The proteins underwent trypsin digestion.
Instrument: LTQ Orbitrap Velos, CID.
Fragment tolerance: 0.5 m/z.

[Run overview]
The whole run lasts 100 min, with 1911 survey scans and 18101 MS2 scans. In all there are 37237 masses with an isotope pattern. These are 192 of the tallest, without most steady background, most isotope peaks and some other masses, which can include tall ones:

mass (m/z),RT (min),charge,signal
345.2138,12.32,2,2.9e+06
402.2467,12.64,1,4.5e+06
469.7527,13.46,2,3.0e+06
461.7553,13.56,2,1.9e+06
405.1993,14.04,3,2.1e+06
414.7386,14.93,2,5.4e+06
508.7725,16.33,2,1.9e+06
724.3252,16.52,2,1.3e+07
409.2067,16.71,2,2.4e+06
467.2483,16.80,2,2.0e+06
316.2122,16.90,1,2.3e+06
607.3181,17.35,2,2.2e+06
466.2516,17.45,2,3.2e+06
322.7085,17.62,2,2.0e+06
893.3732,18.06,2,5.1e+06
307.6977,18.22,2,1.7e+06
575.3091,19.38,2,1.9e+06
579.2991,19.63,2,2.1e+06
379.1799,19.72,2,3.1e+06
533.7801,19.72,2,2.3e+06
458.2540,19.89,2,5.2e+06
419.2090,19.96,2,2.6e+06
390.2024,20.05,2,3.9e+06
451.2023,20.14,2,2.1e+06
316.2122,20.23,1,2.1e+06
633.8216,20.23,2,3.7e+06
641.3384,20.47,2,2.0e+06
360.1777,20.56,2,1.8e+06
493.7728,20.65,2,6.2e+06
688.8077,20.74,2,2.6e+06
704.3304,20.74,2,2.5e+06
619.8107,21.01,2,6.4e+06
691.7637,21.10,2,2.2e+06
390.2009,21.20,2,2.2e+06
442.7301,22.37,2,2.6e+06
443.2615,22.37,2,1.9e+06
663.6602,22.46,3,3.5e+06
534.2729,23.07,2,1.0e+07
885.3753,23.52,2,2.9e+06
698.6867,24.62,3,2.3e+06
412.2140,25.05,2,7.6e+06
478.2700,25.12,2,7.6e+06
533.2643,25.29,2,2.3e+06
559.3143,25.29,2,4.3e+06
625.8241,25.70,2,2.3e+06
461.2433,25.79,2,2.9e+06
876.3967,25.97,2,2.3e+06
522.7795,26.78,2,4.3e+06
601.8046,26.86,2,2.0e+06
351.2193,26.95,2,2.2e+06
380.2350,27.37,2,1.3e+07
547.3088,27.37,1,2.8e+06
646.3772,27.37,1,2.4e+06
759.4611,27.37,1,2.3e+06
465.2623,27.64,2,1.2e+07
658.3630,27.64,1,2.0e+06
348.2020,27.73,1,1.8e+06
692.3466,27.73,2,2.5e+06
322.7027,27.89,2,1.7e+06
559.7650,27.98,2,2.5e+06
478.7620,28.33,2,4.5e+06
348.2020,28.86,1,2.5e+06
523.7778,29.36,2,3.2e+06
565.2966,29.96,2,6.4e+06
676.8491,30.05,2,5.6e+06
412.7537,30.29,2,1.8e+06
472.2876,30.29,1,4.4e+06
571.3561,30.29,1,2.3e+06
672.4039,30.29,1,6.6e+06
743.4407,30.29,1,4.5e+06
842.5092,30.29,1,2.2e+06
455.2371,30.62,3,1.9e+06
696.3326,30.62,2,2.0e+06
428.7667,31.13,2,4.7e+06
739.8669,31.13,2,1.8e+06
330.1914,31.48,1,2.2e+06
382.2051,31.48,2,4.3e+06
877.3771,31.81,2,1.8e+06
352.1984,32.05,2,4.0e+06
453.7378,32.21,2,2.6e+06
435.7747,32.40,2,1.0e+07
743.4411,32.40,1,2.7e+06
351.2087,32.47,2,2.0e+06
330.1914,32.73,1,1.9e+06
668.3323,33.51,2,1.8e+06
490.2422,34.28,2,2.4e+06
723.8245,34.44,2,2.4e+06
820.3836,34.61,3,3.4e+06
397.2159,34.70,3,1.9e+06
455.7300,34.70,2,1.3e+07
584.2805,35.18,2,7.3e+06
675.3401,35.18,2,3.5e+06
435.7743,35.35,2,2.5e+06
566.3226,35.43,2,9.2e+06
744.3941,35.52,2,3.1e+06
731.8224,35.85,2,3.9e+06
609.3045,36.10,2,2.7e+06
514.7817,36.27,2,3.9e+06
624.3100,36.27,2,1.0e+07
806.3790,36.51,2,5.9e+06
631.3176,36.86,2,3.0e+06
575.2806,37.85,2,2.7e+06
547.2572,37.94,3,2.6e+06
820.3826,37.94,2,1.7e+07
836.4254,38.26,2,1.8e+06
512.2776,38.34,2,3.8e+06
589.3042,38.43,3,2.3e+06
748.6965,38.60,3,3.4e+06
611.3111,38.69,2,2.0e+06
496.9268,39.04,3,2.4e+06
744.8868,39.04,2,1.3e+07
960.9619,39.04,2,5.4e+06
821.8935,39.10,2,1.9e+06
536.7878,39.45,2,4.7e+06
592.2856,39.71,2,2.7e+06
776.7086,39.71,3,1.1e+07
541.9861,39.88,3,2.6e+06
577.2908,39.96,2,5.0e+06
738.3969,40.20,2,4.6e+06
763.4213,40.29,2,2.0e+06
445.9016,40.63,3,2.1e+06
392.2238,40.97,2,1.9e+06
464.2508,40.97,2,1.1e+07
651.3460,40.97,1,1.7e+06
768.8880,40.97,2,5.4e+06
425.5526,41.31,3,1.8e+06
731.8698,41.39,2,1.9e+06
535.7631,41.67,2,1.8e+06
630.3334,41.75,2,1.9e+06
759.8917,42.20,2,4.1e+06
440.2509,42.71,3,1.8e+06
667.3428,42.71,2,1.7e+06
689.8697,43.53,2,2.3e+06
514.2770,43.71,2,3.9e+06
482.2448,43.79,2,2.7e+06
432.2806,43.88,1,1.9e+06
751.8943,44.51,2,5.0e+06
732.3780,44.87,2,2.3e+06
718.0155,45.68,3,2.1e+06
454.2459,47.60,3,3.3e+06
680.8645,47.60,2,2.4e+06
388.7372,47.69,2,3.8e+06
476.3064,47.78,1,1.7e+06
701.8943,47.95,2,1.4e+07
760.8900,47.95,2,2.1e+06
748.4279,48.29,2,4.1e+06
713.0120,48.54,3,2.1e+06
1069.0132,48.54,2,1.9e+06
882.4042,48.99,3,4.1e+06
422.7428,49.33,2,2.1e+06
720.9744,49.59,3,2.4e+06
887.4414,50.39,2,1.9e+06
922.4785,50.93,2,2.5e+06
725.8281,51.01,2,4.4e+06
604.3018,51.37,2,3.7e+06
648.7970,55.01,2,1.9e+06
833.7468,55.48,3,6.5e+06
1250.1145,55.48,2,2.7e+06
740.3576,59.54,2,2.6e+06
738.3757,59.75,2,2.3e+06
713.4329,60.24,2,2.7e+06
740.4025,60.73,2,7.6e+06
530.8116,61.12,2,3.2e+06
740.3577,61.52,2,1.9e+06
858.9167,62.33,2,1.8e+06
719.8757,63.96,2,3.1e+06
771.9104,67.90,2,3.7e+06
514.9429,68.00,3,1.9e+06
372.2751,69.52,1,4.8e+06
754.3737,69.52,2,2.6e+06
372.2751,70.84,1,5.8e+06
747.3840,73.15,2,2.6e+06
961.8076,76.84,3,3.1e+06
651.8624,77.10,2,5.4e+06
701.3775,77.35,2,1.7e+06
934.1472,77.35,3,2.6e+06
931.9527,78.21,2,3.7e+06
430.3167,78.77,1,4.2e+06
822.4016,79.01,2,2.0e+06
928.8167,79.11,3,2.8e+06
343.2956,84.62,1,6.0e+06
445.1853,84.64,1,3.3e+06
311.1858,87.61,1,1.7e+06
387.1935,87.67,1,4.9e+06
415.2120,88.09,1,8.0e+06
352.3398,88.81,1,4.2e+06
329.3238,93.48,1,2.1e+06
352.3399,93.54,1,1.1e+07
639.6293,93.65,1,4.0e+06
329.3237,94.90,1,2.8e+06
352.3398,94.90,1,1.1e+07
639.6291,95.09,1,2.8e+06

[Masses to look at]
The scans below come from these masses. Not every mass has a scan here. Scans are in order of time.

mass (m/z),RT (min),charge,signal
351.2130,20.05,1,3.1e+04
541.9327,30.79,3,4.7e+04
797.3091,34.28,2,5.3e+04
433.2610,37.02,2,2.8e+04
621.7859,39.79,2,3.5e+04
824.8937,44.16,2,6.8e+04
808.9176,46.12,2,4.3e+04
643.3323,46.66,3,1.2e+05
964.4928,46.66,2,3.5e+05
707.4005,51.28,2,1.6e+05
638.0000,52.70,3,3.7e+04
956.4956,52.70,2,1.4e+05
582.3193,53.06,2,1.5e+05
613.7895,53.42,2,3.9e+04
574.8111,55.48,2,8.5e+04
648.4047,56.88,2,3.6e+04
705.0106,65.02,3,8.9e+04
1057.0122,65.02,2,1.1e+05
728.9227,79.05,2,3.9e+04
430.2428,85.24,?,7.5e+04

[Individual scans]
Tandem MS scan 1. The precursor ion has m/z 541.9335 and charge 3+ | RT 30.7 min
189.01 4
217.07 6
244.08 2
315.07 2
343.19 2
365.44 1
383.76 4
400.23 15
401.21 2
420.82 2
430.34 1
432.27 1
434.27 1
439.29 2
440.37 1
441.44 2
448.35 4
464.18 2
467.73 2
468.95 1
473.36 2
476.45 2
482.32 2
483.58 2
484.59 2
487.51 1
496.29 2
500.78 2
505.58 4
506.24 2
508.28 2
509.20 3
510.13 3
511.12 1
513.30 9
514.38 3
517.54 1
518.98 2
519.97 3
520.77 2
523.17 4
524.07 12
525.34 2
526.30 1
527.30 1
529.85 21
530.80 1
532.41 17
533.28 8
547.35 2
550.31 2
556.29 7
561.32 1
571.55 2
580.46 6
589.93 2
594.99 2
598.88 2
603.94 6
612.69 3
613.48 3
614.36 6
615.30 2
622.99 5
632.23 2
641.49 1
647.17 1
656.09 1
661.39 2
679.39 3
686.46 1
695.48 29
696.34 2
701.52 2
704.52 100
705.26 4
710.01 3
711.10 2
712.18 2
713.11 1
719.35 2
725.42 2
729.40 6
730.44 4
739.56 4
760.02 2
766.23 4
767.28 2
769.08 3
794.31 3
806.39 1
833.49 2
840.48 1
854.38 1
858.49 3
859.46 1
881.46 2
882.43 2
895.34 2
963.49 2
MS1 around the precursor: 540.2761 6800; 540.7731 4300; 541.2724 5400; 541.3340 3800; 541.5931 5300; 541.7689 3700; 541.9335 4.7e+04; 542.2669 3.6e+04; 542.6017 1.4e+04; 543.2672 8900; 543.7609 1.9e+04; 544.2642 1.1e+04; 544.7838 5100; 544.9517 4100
Peak identities: 400.23 is y4; 513.30 is y5; 614.36 is y6; 729.40 is y7; 858.49 is y8; 622.99 is y11^2; 704.52 is y12^2; 217.07 is b2; 766.23 is b6; 895.34 is b7; 448.35 is b7^2; 556.29 is b9^2; 695.48 is y12-H2O^2; 189.01 is a2; 401.21 is y4 isotope; 514.38 is y5 isotope; 615.30 is y6 isotope; 767.28 is b6 isotope; 859.46 is y8 isotope
Candidates, best first: {"SEYRTEEDTLGPVK": "confident, 99%"}

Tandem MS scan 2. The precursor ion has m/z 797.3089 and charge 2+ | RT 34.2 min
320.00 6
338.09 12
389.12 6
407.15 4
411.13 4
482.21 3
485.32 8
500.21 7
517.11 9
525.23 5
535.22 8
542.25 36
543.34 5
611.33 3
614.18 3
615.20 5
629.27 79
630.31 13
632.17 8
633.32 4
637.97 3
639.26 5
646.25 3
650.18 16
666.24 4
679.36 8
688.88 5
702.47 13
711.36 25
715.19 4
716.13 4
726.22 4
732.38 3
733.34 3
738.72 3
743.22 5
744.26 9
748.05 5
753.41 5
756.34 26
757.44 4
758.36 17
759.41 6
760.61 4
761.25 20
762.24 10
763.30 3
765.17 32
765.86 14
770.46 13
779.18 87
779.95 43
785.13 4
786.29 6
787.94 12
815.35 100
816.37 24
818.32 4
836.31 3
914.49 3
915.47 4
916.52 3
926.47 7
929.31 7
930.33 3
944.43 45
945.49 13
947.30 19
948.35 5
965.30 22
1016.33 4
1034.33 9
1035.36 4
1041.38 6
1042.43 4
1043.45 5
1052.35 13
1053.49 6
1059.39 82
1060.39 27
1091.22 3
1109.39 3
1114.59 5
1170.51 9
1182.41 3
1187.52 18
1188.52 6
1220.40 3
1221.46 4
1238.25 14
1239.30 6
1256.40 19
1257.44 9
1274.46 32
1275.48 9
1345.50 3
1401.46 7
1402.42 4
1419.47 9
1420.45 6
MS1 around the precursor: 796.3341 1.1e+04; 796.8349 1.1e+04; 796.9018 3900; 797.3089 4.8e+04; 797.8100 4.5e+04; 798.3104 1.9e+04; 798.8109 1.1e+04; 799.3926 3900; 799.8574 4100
Peak identities: 338.09 is y2; 485.32 is y3; 542.25 is y4; 629.27 is y5; 758.36 is y6; 815.35 is y7; 944.43 is y8; 1059.39 is y9; 1187.52 is y10; 1274.46 is y11; 711.36 is y12^2; 320.00 is b3; 407.15 is b4; 535.22 is b5; 650.18 is b6; 779.18 is b7; 836.31 is b8; 965.30 is b9; 1052.35 is b10; 1109.39 is b11; 1256.40 is b12; 1419.47 is b13; 525.23 is y4-NH3; 611.33 is y5-H2O; 926.47 is y8-H2O; 1041.38 is y9-H2O; 1170.51 is y10-NH3; 702.47 is y12-H2O^2; 389.12 is b4-H2O; 517.11 is b5-H2O; 632.17 is b6-H2O; 761.25 is b7-H2O; 818.32 is b8-H2O; 947.30 is b9-H2O; 1034.33 is b10-H2O; 1401.46 is b13-H2O; 543.34 is y4 isotope; 630.31 is y5 isotope; 633.32 is b6-H2O isotope; 759.41 is y6 isotope; 816.37 is y7 isotope; 945.49 is y8 isotope; 1053.49 is b10 isotope; 1060.39 is y9 isotope; 1188.52 is y10 isotope; 1275.48 is y11 isotope; 1420.45 is b13 isotope
Candidates, best first: {"GDM[+15.9949]SQDEGESGFYR": "confident, 99%"}

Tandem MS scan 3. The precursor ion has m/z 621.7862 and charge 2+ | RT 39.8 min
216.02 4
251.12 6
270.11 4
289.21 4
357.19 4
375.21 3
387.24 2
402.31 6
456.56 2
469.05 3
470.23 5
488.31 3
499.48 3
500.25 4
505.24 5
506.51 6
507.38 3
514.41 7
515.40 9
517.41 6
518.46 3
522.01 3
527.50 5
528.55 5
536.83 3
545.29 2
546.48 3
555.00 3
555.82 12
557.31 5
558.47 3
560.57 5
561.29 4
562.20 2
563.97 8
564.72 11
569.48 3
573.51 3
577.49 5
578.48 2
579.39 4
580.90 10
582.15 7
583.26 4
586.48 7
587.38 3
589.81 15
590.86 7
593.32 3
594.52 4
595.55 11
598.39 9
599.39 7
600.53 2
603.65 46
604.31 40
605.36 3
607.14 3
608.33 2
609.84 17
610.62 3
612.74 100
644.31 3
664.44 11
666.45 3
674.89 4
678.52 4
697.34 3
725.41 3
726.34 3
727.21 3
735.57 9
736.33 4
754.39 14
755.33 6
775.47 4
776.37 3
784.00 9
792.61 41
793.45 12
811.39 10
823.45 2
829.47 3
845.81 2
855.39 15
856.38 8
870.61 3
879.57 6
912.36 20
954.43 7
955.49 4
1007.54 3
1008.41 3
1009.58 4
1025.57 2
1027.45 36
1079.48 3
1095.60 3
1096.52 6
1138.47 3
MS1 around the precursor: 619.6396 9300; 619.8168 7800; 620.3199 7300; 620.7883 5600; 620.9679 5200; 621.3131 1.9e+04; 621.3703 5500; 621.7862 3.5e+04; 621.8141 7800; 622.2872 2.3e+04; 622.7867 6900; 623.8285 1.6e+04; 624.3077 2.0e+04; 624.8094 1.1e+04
Peak identities: 289.21 is y3; 402.31 is y4; 517.41 is y5; 664.44 is y6; 811.39 is y7; 912.36 is y8; 1027.45 is y9; 564.72 is y10^2; 216.02 is b2; 954.43 is b8; 1096.52 is b10; 500.25 is y5-NH3; 555.82 is y10-H2O^2; 1079.48 is b10-NH3; 612.74 is p-H2O^2; 955.49 is b8 isotope
Candidates, best first: {"NTDTM[+15.9949]FDLAAK": "confident, 99%"}

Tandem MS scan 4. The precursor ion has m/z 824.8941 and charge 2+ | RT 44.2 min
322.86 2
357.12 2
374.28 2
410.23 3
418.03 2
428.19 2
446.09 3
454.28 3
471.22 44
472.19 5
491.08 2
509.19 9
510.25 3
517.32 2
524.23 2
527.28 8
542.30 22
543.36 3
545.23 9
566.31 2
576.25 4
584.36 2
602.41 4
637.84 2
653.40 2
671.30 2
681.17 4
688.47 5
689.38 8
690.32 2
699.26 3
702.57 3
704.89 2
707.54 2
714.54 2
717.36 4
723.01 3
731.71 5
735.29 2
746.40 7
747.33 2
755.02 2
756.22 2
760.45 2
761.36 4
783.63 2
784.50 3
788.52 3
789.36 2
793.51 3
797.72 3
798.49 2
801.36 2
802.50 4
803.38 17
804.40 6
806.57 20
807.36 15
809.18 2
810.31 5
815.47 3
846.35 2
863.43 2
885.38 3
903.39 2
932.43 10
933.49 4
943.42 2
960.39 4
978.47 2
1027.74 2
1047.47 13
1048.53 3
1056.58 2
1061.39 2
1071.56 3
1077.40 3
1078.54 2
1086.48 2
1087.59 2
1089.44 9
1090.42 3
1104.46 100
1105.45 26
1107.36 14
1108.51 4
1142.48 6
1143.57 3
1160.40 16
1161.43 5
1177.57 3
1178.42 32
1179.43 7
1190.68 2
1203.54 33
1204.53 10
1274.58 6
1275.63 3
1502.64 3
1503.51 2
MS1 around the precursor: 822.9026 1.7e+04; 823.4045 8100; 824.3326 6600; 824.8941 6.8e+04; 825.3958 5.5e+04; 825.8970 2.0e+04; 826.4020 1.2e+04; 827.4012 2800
Peak identities: 471.22 is y4; 542.30 is y5; 689.38 is y6; 746.40 is y7; 803.38 is y8; 932.43 is y9; 1047.47 is y10; 1104.46 is y11; 1203.54 is y12; 1274.58 is y13; 446.09 is b5; 545.23 is b6; 717.36 is b8; 903.39 is b10; 960.39 is b11; 1107.36 is b12; 1178.42 is b13; 1502.64 is b16; 454.28 is y4-NH3; 1086.48 is y11-H2O; 428.19 is b5-H2O; 527.28 is b6-H2O; 699.26 is b8-H2O; 885.38 is b10-H2O; 1089.44 is b12-H2O; 1160.40 is b13-H2O; 472.19 is y4 isotope; 543.36 is y5 isotope; 690.32 is y6 isotope; 747.33 is y7 isotope; 804.40 is y8 isotope; 933.49 is y9 isotope; 1048.53 is y10 isotope; 1090.42 is b12-H2O isotope; 1105.45 is y11 isotope; 1108.51 is b12 isotope; 1161.43 is b13-H2O isotope; 1179.43 is b13 isotope; 1204.53 is y12 isotope; 1503.51 is b16 isotope
Candidates, best first: {"GESTAVGDEGGFAPNLK": "confident, 99%"}

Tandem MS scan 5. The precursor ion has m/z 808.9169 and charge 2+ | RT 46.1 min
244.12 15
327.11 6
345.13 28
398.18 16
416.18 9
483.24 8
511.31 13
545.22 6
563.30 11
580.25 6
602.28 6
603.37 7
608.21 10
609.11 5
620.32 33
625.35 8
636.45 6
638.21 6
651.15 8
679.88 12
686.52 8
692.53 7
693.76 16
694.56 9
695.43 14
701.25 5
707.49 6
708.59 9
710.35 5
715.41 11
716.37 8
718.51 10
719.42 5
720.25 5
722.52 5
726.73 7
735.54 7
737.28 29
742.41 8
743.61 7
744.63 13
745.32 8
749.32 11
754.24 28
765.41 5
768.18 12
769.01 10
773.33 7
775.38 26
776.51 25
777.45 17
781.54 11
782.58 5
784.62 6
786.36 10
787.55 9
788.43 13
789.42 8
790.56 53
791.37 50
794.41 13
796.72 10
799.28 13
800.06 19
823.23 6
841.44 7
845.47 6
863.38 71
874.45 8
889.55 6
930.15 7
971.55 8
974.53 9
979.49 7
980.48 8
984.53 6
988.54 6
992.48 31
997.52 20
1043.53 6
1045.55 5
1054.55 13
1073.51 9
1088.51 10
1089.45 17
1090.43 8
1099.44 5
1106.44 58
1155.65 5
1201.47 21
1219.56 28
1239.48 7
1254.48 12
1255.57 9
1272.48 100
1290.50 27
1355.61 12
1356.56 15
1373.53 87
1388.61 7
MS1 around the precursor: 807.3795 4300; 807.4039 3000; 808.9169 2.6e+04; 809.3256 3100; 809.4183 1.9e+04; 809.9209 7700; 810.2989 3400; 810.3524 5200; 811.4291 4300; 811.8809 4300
Peak identities: 244.12 is y2; 345.13 is y3; 416.18 is y4; 563.30 is y5; 620.32 is y6; 749.32 is y7; 863.38 is y9; 992.48 is y10; 1106.44 is y11; 1219.56 is y12; 1290.50 is y13; 695.43 is y14^2; 398.18 is b5; 511.31 is b6; 625.35 is b7; 754.24 is b8; 997.52 is b11; 1054.55 is b12; 1201.47 is b13; 1272.48 is b14; 1373.53 is b15; 545.22 is y5-H2O; 602.28 is y6-H2O; 845.47 is y9-H2O; 1089.45 is y11-NH3; 608.21 is b7-NH3; 737.28 is b8-NH3; 794.41 is b9-NH3; 979.49 is b11-H2O; 980.48 is b11-NH3; 1254.48 is b14-H2O; 1355.61 is b15-H2O; 1356.56 is b15-NH3; 483.24 is a6; 800.06 is p-H2O^2; 609.11 is b7-NH3 isotope; 1090.43 is y11-NH3 isotope
Candidates, best first: {"GAVVALNEGGEGFATPK": "confident, 99%"}

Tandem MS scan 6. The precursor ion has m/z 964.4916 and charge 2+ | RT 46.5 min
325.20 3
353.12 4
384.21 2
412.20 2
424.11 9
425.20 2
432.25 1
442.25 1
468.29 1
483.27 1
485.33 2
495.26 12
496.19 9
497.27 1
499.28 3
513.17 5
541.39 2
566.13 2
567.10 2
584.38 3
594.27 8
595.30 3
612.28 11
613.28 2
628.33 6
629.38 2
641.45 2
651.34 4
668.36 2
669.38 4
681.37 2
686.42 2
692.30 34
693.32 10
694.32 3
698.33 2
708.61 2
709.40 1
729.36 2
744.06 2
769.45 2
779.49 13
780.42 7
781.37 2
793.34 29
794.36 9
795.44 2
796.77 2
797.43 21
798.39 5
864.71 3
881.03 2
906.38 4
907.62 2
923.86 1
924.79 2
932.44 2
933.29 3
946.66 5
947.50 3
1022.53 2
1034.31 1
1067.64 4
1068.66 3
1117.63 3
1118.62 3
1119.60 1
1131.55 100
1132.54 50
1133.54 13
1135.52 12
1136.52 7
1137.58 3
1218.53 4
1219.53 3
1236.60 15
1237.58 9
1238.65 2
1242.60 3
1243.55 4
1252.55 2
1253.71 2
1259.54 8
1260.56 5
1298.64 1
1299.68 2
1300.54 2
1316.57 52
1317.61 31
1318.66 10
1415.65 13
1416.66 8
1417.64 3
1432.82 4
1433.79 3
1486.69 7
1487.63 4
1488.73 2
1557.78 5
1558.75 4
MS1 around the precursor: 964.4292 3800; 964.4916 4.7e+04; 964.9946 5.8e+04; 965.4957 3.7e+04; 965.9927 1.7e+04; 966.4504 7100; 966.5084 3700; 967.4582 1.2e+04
Peak identities: 496.19 is y4; 692.30 is y6; 793.34 is y7; 906.38 is y8; 1131.55 is y10; 1259.54 is y11; 1316.57 is y12; 1415.65 is y13; 1486.69 is y14; 1557.78 is y15; 513.17 is b6; 612.28 is b7; 669.38 is b8; 797.43 is b9; 1135.52 is b12; 1236.60 is b13; 1432.82 is b15; 1242.60 is y11-NH3; 353.12 is b4-H2O; 424.11 is b5-H2O; 495.26 is b6-H2O; 594.27 is b7-H2O; 651.34 is b8-H2O; 1117.63 is b12-H2O; 1218.53 is b13-H2O; 584.38 is a7; 769.45 is a9; 779.49 is y15^2 or b9-H2O; 425.20 is b5-H2O isotope; 497.27 is y4 isotope; 613.28 is b7 isotope; 693.32 is y6 isotope; 794.36 is y7 isotope; 798.39 is b9 isotope; 1132.54 is y10 isotope; 1136.52 is b12 isotope; 1237.58 is b13 isotope; 1260.56 is y11 isotope; 1317.61 is y12 isotope; 1416.66 is y13 isotope; 1433.79 is b15 isotope; 1487.63 is y14 isotope; 1558.75 is y15 isotope
Candidates, best first: {"EAGIAAVGQPQITPVSM[+15.9949]DK": "confident, 99%"}

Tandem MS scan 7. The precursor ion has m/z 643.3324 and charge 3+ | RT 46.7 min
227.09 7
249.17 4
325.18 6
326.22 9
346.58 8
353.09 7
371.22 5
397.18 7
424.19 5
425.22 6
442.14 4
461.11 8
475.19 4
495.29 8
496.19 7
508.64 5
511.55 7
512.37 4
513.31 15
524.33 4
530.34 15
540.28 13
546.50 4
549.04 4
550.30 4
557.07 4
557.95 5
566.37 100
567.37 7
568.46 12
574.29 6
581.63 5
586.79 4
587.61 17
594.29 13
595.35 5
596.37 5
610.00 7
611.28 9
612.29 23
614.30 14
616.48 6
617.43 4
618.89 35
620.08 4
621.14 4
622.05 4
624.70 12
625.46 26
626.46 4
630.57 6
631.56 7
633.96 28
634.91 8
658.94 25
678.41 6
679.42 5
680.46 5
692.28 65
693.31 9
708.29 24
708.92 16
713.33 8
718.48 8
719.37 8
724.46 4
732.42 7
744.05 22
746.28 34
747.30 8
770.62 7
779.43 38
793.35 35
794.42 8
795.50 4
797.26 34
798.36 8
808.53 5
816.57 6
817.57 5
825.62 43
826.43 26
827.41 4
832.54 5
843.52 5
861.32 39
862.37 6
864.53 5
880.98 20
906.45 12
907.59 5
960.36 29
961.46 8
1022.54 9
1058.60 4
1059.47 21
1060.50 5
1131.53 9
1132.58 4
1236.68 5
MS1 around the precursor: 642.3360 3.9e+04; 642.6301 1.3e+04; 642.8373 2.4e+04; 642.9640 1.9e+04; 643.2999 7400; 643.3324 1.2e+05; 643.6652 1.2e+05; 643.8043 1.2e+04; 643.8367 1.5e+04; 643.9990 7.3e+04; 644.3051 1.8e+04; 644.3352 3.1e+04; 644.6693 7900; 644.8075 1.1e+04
The same neutral mass as scan 6, in a different charge state and at about the same time. The peaks in common include scan 6's b6, b7, b9, b13, y6, y7, y8 and y10.
Peak identities: 692.28 is y6; 346.58 is y6^2; 793.35 is y7; 397.18 is y7^2; 906.45 is y8; 1131.53 is y10; 566.37 is y10^2; 658.94 is y12^2; 708.29 is y13^2; 744.05 is y14^2; 779.43 is y15^2; 864.53 is y17^2; 371.22 is b4; 442.14 is b5; 513.31 is b6; 612.29 is b7; 797.26 is b9; 1022.54 is b11; 568.46 is b12^2; 1236.68 is b13; 618.89 is b13^2; 353.09 is b4-H2O; 424.19 is b5-H2O; 495.29 is b6-H2O; 594.29 is b7-H2O; 693.31 is y6 isotope; 794.42 is y7 isotope; 798.36 is b9 isotope; 907.59 is y8 isotope; 1132.58 is y10 isotope
Candidates, best first: {"EAGIAAVGQPQITPVSM[+15.9949]DK": "confident, 99%"}

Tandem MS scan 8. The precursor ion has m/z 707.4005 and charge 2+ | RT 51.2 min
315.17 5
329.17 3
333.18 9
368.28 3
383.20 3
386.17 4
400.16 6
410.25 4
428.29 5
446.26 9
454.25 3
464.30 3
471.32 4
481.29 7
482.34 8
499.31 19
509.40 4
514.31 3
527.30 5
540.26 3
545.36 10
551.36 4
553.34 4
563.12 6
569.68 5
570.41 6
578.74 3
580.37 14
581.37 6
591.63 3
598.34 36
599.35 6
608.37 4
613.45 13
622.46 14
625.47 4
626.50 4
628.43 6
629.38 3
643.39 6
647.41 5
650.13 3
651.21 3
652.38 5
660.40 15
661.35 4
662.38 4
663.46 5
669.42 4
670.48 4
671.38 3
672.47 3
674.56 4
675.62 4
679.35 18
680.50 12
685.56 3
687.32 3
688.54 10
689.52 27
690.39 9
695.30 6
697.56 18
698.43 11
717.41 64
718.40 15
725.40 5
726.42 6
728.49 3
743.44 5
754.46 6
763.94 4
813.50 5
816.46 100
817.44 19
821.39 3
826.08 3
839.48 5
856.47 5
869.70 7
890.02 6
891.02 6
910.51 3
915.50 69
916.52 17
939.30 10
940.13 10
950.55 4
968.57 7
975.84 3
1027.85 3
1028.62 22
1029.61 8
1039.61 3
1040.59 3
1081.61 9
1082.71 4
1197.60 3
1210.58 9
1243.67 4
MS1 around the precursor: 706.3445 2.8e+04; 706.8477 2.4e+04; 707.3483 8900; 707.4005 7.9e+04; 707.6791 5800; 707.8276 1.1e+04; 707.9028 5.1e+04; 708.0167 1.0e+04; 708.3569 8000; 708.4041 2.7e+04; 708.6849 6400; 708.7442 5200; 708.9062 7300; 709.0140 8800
Peak identities: 333.18 is y3; 446.26 is y4; 545.36 is y5; 660.40 is y6; 717.41 is y7; 816.46 is y8; 915.50 is y9; 1028.62 is y10; 1243.67 is y12; 622.46 is y12^2; 386.17 is b4; 499.31 is b5; 598.34 is b6; 697.56 is b7; 754.46 is b8; 968.57 is b10; 1081.61 is b11; 1210.58 is b12; 315.17 is y3-H2O; 428.29 is y4-H2O; 527.30 is y5-H2O; 643.39 is y6-NH3; 613.45 is y12-H2O^2; 368.28 is b4-H2O; 481.29 is b5-H2O; 482.34 is b5-NH3; 580.37 is b6-H2O; 679.35 is b7-H2O; 950.55 is b10-H2O; 471.32 is a5; 570.41 is a6; 599.35 is b6 isotope; 661.35 is y6 isotope; 718.40 is y7 isotope; 817.44 is y8 isotope; 916.52 is y9 isotope; 1029.61 is y10 isotope; 1082.71 is b11 isotope
Candidates, best first: {"VASQLVVGDVIEGK": "confident, 99%"}

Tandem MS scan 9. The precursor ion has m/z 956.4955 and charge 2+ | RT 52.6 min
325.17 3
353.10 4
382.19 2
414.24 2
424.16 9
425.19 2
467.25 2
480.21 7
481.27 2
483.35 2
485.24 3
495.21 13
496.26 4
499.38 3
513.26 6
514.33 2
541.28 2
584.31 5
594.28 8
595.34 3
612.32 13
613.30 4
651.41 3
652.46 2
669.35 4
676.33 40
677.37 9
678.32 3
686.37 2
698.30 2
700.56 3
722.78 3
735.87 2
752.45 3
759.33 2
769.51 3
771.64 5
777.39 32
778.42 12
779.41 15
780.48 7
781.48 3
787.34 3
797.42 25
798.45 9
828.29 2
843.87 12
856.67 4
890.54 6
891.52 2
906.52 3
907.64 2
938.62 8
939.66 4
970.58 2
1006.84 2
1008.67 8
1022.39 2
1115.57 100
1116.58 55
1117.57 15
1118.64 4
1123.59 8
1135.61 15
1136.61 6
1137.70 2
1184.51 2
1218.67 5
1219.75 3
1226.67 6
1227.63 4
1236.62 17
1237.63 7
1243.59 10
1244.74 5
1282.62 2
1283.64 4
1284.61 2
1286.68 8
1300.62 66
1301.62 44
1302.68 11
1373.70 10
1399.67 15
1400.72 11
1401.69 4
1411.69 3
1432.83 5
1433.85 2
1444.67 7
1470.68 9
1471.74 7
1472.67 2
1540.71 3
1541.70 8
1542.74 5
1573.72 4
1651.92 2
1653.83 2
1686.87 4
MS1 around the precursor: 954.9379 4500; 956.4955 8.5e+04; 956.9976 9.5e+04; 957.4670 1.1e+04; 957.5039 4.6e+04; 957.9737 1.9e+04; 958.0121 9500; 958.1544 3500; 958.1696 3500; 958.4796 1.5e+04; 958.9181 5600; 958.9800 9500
Compared with scan 6, this peptide measures about 15.99 Da lighter. Shared peaks include that scan's b6, b7, b8, b9, b12, b13 and b15. Shifted by that mass: scan 6's y4 to 480.21, y6 to 676.33, y7 to 777.39, y8 to 890.54, y10 to 1115.57.
Peak identities: 480.21 is y4; 676.33 is y6; 777.39 is y7; 890.54 is y8; 1115.57 is y10; 1243.59 is y11; 1300.62 is y12; 1399.67 is y13; 1470.68 is y14; 735.87 is y14^2; 1541.70 is y15; 513.26 is b6; 612.32 is b7; 669.35 is b8; 797.42 is b9; 1135.61 is b12; 1236.62 is b13; 1432.83 is b15; 759.33 is y7-H2O; 1226.67 is y11-NH3; 1282.62 is y12-H2O; 1283.64 is y12-NH3; 353.10 is b4-H2O; 424.16 is b5-H2O; 495.21 is b6-H2O; 594.28 is b7-H2O; 651.41 is b8-H2O; 779.41 is b9-H2O; 1218.67 is b13-H2O; 414.24 is a5; 485.24 is a6; 584.31 is a7; 481.27 is y4 isotope; 514.33 is b6 isotope; 613.30 is b7 isotope; 677.37 is y6 isotope; 778.42 is y7 isotope; 798.45 is b9 isotope; 891.52 is y8 isotope; 1116.58 is y10 isotope; 1136.61 is b12 isotope; 1227.63 is y11-NH3 isotope; 1237.63 is b13 isotope; 1244.74 is y11 isotope; 1284.61 is y12-NH3 isotope; 1301.62 is y12 isotope; 1400.72 is y13 isotope; 1433.85 is b15 isotope; 1471.74 is y14 isotope; 1542.74 is y15 isotope
Candidates, best first: {"EAGIAAVGQPQITPVSMDK": "confident, 99%"}

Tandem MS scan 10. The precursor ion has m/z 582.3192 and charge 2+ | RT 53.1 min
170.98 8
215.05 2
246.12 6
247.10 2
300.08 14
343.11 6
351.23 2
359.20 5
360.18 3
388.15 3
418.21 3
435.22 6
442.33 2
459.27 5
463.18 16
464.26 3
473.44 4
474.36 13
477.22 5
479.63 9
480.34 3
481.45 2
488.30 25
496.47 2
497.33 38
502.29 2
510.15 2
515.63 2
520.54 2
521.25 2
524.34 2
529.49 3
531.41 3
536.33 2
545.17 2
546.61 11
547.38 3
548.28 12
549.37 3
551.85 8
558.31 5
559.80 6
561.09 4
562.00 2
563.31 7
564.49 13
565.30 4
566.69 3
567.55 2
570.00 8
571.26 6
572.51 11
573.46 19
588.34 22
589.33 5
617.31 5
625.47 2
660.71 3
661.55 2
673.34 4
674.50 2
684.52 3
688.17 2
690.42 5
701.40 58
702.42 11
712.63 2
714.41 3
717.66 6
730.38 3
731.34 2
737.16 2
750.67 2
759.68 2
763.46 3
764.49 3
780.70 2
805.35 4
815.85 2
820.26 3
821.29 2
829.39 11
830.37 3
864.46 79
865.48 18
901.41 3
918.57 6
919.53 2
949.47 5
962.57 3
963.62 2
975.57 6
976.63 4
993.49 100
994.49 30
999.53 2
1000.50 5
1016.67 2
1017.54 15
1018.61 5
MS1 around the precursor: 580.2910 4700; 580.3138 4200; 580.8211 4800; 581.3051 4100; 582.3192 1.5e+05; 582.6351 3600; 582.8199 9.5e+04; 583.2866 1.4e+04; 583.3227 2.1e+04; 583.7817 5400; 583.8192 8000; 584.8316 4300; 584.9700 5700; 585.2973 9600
Peak identities: 246.12 is y2; 359.20 is y3; 474.36 is y4; 588.34 is y5; 701.40 is y6; 864.46 is y7; 993.49 is y8; 497.33 is y8^2; 300.08 is b3; 463.18 is b4; 690.42 is b6; 805.35 is b7; 918.57 is b8; 1017.54 is b9; 571.26 is y5-NH3; 975.57 is y8-H2O; 488.30 is y8-H2O^2; 558.31 is b5-H2O; 673.34 is b6-NH3; 901.41 is b8-NH3; 999.53 is b9-H2O; 1000.50 is b9-NH3; 435.22 is a4; 548.28 is a5; 573.46 is p-H2O^2; 464.26 is b4 isotope; 589.33 is y5 isotope; 674.50 is b6-NH3 isotope; 702.42 is y6 isotope; 865.48 is y7 isotope; 919.53 is b8 isotope; 976.63 is y8-H2O isotope; 994.49 is y8 isotope; 1018.61 is b9 isotope
Candidates, best first: {"AVEYLNDLVK": "confident, 99%"}

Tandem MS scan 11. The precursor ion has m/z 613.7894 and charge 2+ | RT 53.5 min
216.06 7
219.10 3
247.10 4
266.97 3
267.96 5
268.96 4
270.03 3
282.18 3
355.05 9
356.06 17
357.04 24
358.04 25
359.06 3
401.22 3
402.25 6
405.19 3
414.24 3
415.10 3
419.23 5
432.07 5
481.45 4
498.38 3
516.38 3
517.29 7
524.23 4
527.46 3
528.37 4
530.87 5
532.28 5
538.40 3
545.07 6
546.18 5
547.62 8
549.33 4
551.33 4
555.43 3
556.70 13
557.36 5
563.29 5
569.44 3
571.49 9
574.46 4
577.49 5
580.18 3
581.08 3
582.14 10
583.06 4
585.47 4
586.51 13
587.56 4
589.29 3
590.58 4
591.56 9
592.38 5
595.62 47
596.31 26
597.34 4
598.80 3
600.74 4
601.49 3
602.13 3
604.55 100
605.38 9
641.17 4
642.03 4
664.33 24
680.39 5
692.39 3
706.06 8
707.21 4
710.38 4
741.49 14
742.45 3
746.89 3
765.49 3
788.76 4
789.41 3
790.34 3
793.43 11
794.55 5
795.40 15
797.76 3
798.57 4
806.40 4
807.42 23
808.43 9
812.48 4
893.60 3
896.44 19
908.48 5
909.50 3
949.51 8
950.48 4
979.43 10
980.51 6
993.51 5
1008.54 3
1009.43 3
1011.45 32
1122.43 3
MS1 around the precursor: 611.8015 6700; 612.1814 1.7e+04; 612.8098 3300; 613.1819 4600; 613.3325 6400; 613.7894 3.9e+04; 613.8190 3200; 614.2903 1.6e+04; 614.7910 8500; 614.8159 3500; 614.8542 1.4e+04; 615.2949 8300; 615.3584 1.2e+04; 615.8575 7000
Against scan 3, this peptide measures about 15.99 Da lighter. The peaks in common include scan 3's b2, y4, y5 and y6. Moved by the same mass, divided by the ion's charge: that scan's y7 to 795.40, y8 to 896.44, y9 to 1011.45, y10^2 to 556.70.
Peak identities: 402.25 is y4; 517.29 is y5; 664.33 is y6; 795.40 is y7; 896.44 is y8; 1011.45 is y9; 556.70 is y10^2; 216.06 is b2; 432.07 is b4; 563.29 is b5; 710.38 is b6; 1009.43 is b9; 993.51 is y9-H2O; 414.24 is b4-H2O; 415.10 is b4-NH3; 807.42 is b7-H2O; 604.55 is p-H2O^2; 808.43 is b7-H2O isotope
Candidates, best first: {"NTDTMFDLAAK": "confident, 99%"}

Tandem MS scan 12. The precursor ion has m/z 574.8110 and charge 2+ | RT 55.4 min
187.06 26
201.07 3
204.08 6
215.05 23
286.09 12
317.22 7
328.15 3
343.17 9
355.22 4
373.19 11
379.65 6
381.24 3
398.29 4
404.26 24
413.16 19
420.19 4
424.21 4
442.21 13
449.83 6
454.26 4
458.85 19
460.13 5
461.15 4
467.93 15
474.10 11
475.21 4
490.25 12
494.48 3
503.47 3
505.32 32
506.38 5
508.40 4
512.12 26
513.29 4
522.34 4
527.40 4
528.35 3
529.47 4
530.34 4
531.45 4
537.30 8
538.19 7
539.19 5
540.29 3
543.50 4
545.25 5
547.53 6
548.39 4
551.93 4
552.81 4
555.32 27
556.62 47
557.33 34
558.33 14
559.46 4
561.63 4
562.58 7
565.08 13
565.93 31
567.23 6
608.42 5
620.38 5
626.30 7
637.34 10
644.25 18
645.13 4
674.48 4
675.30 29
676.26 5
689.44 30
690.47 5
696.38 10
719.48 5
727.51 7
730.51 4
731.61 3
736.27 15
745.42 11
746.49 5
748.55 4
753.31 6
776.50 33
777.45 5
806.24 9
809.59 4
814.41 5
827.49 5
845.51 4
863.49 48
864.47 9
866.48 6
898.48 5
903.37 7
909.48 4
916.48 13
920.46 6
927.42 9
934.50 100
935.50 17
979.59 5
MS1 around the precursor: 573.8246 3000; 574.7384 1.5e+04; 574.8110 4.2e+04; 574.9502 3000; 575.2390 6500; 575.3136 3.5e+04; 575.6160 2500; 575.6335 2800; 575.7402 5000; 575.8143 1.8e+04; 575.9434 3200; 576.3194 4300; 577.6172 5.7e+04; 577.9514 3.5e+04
Peak identities: 204.08 is y2; 317.22 is y3; 404.26 is y4; 505.32 is y5; 689.44 is y7; 776.50 is y8; 863.49 is y9; 934.50 is y10; 467.93 is y10^2; 215.05 is b2; 286.09 is b3; 373.19 is b4; 460.13 is b5; 644.25 is b7; 745.42 is b8; 845.51 is y9-H2O; 916.48 is y10-H2O; 355.22 is b4-H2O; 442.21 is b5-H2O; 555.32 is b6-H2O; 626.30 is b7-H2O; 814.41 is b9-H2O; 927.42 is b10-H2O; 187.06 is a2 or y2-NH3; 565.93 is p-H2O^2; 506.38 is y5 isotope; 645.13 is b7 isotope; 690.47 is y7 isotope; 746.49 is b8 isotope; 777.45 is y8 isotope; 864.47 is y9 isotope; 935.50 is y10 isotope
Candidates, best first: {"DVASSIATSLGK": "confident, 99%"}

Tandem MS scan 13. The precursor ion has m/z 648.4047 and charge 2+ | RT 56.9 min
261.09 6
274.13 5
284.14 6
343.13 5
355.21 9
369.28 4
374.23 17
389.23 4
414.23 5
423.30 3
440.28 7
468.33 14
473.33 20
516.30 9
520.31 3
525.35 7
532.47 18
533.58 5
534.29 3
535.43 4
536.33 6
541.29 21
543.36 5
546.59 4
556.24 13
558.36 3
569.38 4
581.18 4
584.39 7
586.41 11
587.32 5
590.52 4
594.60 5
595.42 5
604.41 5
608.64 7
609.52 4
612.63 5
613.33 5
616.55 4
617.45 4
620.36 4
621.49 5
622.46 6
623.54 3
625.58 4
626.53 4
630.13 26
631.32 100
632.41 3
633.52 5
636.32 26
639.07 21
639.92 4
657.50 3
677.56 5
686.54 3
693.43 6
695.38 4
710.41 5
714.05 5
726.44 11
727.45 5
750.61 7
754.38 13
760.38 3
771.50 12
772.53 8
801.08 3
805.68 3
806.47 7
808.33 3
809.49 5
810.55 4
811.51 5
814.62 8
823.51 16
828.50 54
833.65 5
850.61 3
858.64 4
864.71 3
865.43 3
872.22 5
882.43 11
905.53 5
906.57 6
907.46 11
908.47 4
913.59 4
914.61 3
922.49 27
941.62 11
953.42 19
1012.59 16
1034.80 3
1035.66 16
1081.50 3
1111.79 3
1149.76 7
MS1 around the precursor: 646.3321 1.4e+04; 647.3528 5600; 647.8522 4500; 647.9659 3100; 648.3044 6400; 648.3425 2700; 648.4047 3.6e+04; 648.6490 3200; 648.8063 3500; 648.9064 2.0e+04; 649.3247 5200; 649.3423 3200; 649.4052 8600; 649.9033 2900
Peak identities: 261.09 is y2; 374.23 is y3; 473.33 is y4; 586.41 is y5; 657.50 is y6; 771.50 is y7; 828.50 is y8; 941.62 is y9; 1012.59 is y10; 284.14 is b3; 355.21 is b4; 468.33 is b5; 525.35 is b6; 710.41 is b8; 823.51 is b9; 922.49 is b10; 1035.66 is b11; 1149.76 is b12; 569.38 is y5-NH3; 754.38 is y7-NH3; 811.51 is y8-NH3; 693.43 is b8-NH3; 806.47 is b9-NH3; 905.53 is b10-NH3; 587.32 is y5 isotope; 772.53 is y7 isotope
Candidates, best first: {"ALVALGNALVINK": "confident, 99%"}

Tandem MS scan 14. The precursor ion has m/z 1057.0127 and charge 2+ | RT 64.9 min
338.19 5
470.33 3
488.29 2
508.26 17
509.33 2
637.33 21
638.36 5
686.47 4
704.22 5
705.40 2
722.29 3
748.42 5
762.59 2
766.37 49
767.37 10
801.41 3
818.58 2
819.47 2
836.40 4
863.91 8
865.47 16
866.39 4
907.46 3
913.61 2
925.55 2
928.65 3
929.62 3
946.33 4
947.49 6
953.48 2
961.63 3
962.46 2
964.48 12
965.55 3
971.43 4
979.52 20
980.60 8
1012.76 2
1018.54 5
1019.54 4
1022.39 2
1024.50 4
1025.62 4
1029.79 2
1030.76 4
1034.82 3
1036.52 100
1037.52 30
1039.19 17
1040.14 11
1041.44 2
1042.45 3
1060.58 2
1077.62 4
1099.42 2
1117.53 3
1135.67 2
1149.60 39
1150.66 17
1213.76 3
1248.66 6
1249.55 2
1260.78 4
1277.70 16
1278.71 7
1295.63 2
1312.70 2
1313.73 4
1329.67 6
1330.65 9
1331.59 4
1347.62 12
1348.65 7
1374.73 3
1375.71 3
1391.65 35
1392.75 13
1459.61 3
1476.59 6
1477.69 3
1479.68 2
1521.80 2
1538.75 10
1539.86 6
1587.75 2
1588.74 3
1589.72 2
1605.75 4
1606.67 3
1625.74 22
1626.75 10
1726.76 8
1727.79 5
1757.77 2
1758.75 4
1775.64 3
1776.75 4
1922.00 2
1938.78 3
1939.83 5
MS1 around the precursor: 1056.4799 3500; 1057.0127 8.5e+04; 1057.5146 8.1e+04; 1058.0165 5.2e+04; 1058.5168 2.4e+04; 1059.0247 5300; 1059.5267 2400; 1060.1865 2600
Peak identities: 338.19 is y2; 508.26 is y4; 637.33 is y5; 766.37 is y6; 865.47 is y7; 979.52 is y8; 1036.52 is y9; 1149.60 is y10; 1277.70 is y11; 1391.65 is y12; 1538.75 is y13; 1625.74 is y14; 1726.76 is y15; 863.91 is y15^2; 488.29 is b5; 722.29 is b7; 836.40 is b8; 964.48 is b9; 1077.62 is b10; 1248.66 is b12; 1347.62 is b13; 1476.59 is b14; 1605.75 is b15; 1938.78 is b18; 748.42 is y6-H2O; 1018.54 is y9-H2O; 1374.73 is y12-NH3; 1521.80 is y13-NH3; 470.33 is b5-H2O; 819.47 is b8-NH3; 946.33 is b9-H2O; 947.49 is b9-NH3; 1060.58 is b10-NH3; 1117.53 is b11-NH3; 1329.67 is b13-H2O; 1330.65 is b13-NH3; 1459.61 is b14-NH3; 1587.75 is b15-H2O; 1588.74 is b15-NH3; 1757.77 is b17-H2O; 1758.75 is b17-NH3; 509.33 is y4 isotope; 638.36 is y5 isotope; 767.37 is y6 isotope; 866.39 is y7 isotope; 965.55 is b9 isotope; 980.60 is y8 isotope; 1037.52 is y9 isotope; 1150.66 is y10 isotope; 1249.55 is b12 isotope; 1278.71 is y11 isotope; 1331.59 is b13-NH3 isotope; 1348.65 is b13 isotope; 1392.75 is y12 isotope; 1477.69 is b14 isotope; 1539.86 is y13 isotope; 1589.72 is b15-NH3 isotope; 1606.67 is b15 isotope; 1626.75 is y14 isotope; 1727.79 is y15 isotope
Candidates, best first: {"ATDVTSFNQLGNVEEGLYR": "confident, 99%"}

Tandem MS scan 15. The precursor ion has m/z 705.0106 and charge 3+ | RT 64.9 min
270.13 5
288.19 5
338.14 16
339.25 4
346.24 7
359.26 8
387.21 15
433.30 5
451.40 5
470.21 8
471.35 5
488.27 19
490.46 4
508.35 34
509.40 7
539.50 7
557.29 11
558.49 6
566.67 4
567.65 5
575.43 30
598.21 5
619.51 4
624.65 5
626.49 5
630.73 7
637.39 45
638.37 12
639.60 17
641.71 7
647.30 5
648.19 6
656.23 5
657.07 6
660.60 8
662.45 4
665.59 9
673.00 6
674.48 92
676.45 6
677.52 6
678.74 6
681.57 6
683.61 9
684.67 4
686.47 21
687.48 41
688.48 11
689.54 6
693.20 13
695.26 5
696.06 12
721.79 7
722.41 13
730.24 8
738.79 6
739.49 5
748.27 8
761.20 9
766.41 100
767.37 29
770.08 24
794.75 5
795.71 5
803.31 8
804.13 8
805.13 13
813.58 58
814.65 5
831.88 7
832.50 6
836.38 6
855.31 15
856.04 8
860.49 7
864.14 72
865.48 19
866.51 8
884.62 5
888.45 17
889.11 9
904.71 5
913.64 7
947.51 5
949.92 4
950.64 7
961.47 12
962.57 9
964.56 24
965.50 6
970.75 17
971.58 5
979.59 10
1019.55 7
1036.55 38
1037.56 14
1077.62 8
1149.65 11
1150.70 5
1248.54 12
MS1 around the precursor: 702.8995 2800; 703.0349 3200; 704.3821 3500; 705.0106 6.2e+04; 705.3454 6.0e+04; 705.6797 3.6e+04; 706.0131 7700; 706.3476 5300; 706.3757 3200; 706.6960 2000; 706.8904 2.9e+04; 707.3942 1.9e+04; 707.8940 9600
The same neutral mass as scan 14, in a different charge state and at about the same time. Shared peaks include that scan's y4, y5, y6, y7, y8, y9, y10 and y15^2.
Peak identities: 338.14 is y2; 451.40 is y3; 508.35 is y4; 637.39 is y5; 766.41 is y6; 865.48 is y7; 979.59 is y8; 1036.55 is y9; 1149.65 is y10; 575.43 is y10^2; 639.60 is y11^2; 770.08 is y13^2; 813.58 is y14^2; 864.14 is y15^2; 913.64 is y16^2; 288.19 is b3; 387.21 is b4; 488.27 is b5; 722.41 is b7; 836.38 is b8; 964.56 is b9; 1077.62 is b10; 1248.54 is b12; 674.48 is b13^2; 803.31 is b15^2; 831.88 is b16^2; 888.45 is b17^2; 687.48 is y12-H2O^2; 270.13 is b3-H2O; 470.21 is b5-H2O; 557.29 is b6-H2O; 665.59 is b13-H2O^2; 359.26 is a4; 509.40 is y4 isotope; 638.37 is y5 isotope; 767.37 is y6 isotope; 866.51 is y7 isotope; 965.50 is b9 isotope; 1037.56 is y9 isotope; 1150.70 is y10 isotope
Candidates, best first: {"ATDVTSFNQLGNVEEGLYR": "confident, 99%"}

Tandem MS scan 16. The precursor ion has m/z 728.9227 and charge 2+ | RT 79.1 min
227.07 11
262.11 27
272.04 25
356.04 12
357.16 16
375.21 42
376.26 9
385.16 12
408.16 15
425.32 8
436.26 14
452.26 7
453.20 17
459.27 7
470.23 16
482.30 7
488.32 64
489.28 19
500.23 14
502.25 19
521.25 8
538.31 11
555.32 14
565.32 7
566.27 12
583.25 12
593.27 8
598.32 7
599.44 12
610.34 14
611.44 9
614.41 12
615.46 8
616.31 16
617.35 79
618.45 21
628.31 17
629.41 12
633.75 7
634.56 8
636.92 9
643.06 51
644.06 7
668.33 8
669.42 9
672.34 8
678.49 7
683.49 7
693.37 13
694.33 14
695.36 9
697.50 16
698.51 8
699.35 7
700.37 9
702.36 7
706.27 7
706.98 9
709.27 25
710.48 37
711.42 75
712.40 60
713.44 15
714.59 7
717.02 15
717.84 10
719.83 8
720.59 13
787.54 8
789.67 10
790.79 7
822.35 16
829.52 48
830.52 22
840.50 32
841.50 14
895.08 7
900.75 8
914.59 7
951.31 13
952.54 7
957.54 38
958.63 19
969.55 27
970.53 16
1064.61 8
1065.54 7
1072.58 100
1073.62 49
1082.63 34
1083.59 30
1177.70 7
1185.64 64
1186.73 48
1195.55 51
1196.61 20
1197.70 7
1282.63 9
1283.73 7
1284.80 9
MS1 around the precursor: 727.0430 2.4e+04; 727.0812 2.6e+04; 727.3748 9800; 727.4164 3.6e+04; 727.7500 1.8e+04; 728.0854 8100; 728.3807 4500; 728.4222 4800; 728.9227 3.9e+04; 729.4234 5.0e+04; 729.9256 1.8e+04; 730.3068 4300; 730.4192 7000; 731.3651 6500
Peak identities: 262.11 is y2; 375.21 is y3; 488.32 is y4; 617.35 is y5; 829.52 is y7; 957.54 is y8; 1072.58 is y9; 1185.64 is y10; 1284.80 is y11; 643.06 is y11^2; 678.49 is y12^2; 272.04 is b3; 385.16 is b4; 500.23 is b5; 628.31 is b6; 840.50 is b8; 969.55 is b9; 1082.63 is b10; 1195.55 is b11; 1282.63 is b12; 482.30 is b5-H2O; 610.34 is b6-H2O; 822.35 is b8-H2O; 1064.61 is b10-H2O; 1177.70 is b11-H2O; 357.16 is y3-H2O or a4; 719.83 is p-H2O^2; 376.26 is y3 isotope; 489.28 is y4 isotope; 618.45 is y5 isotope; 830.52 is y7 isotope; 841.50 is b8 isotope; 958.63 is y8 isotope; 970.53 is b9 isotope; 1073.62 is y9 isotope; 1186.73 is y10 isotope; 1196.61 is b11 isotope; 1283.73 is b12 isotope
Candidates, best first: {"TAVIDQVIEILSR": "confident, 99%"}

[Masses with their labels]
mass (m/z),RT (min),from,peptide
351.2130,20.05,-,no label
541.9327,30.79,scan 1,SEYRTEEDTLGPVK
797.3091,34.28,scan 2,GDM[+15.9949]SQDEGESGFYR
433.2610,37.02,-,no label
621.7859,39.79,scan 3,NTDTM[+15.9949]FDLAAK
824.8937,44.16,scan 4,GESTAVGDEGGFAPNLK
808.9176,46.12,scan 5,GAVVALNEGGEGFATPK
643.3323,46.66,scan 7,EAGIAAVGQPQITPVSM[+15.9949]DK
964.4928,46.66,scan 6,EAGIAAVGQPQITPVSM[+15.9949]DK
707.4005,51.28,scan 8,VASQLVVGDVIEGK
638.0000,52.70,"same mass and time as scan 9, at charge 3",EAGIAAVGQPQITPVSMDK
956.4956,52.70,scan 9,EAGIAAVGQPQITPVSMDK
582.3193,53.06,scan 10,AVEYLNDLVK
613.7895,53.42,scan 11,NTDTMFDLAAK
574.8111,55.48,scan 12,DVASSIATSLGK
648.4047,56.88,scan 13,ALVALGNALVINK
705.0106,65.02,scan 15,ATDVTSFNQLGNVEEGLYR
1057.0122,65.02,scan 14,ATDVTSFNQLGNVEEGLYR
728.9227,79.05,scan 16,TAVIDQVIEILSR
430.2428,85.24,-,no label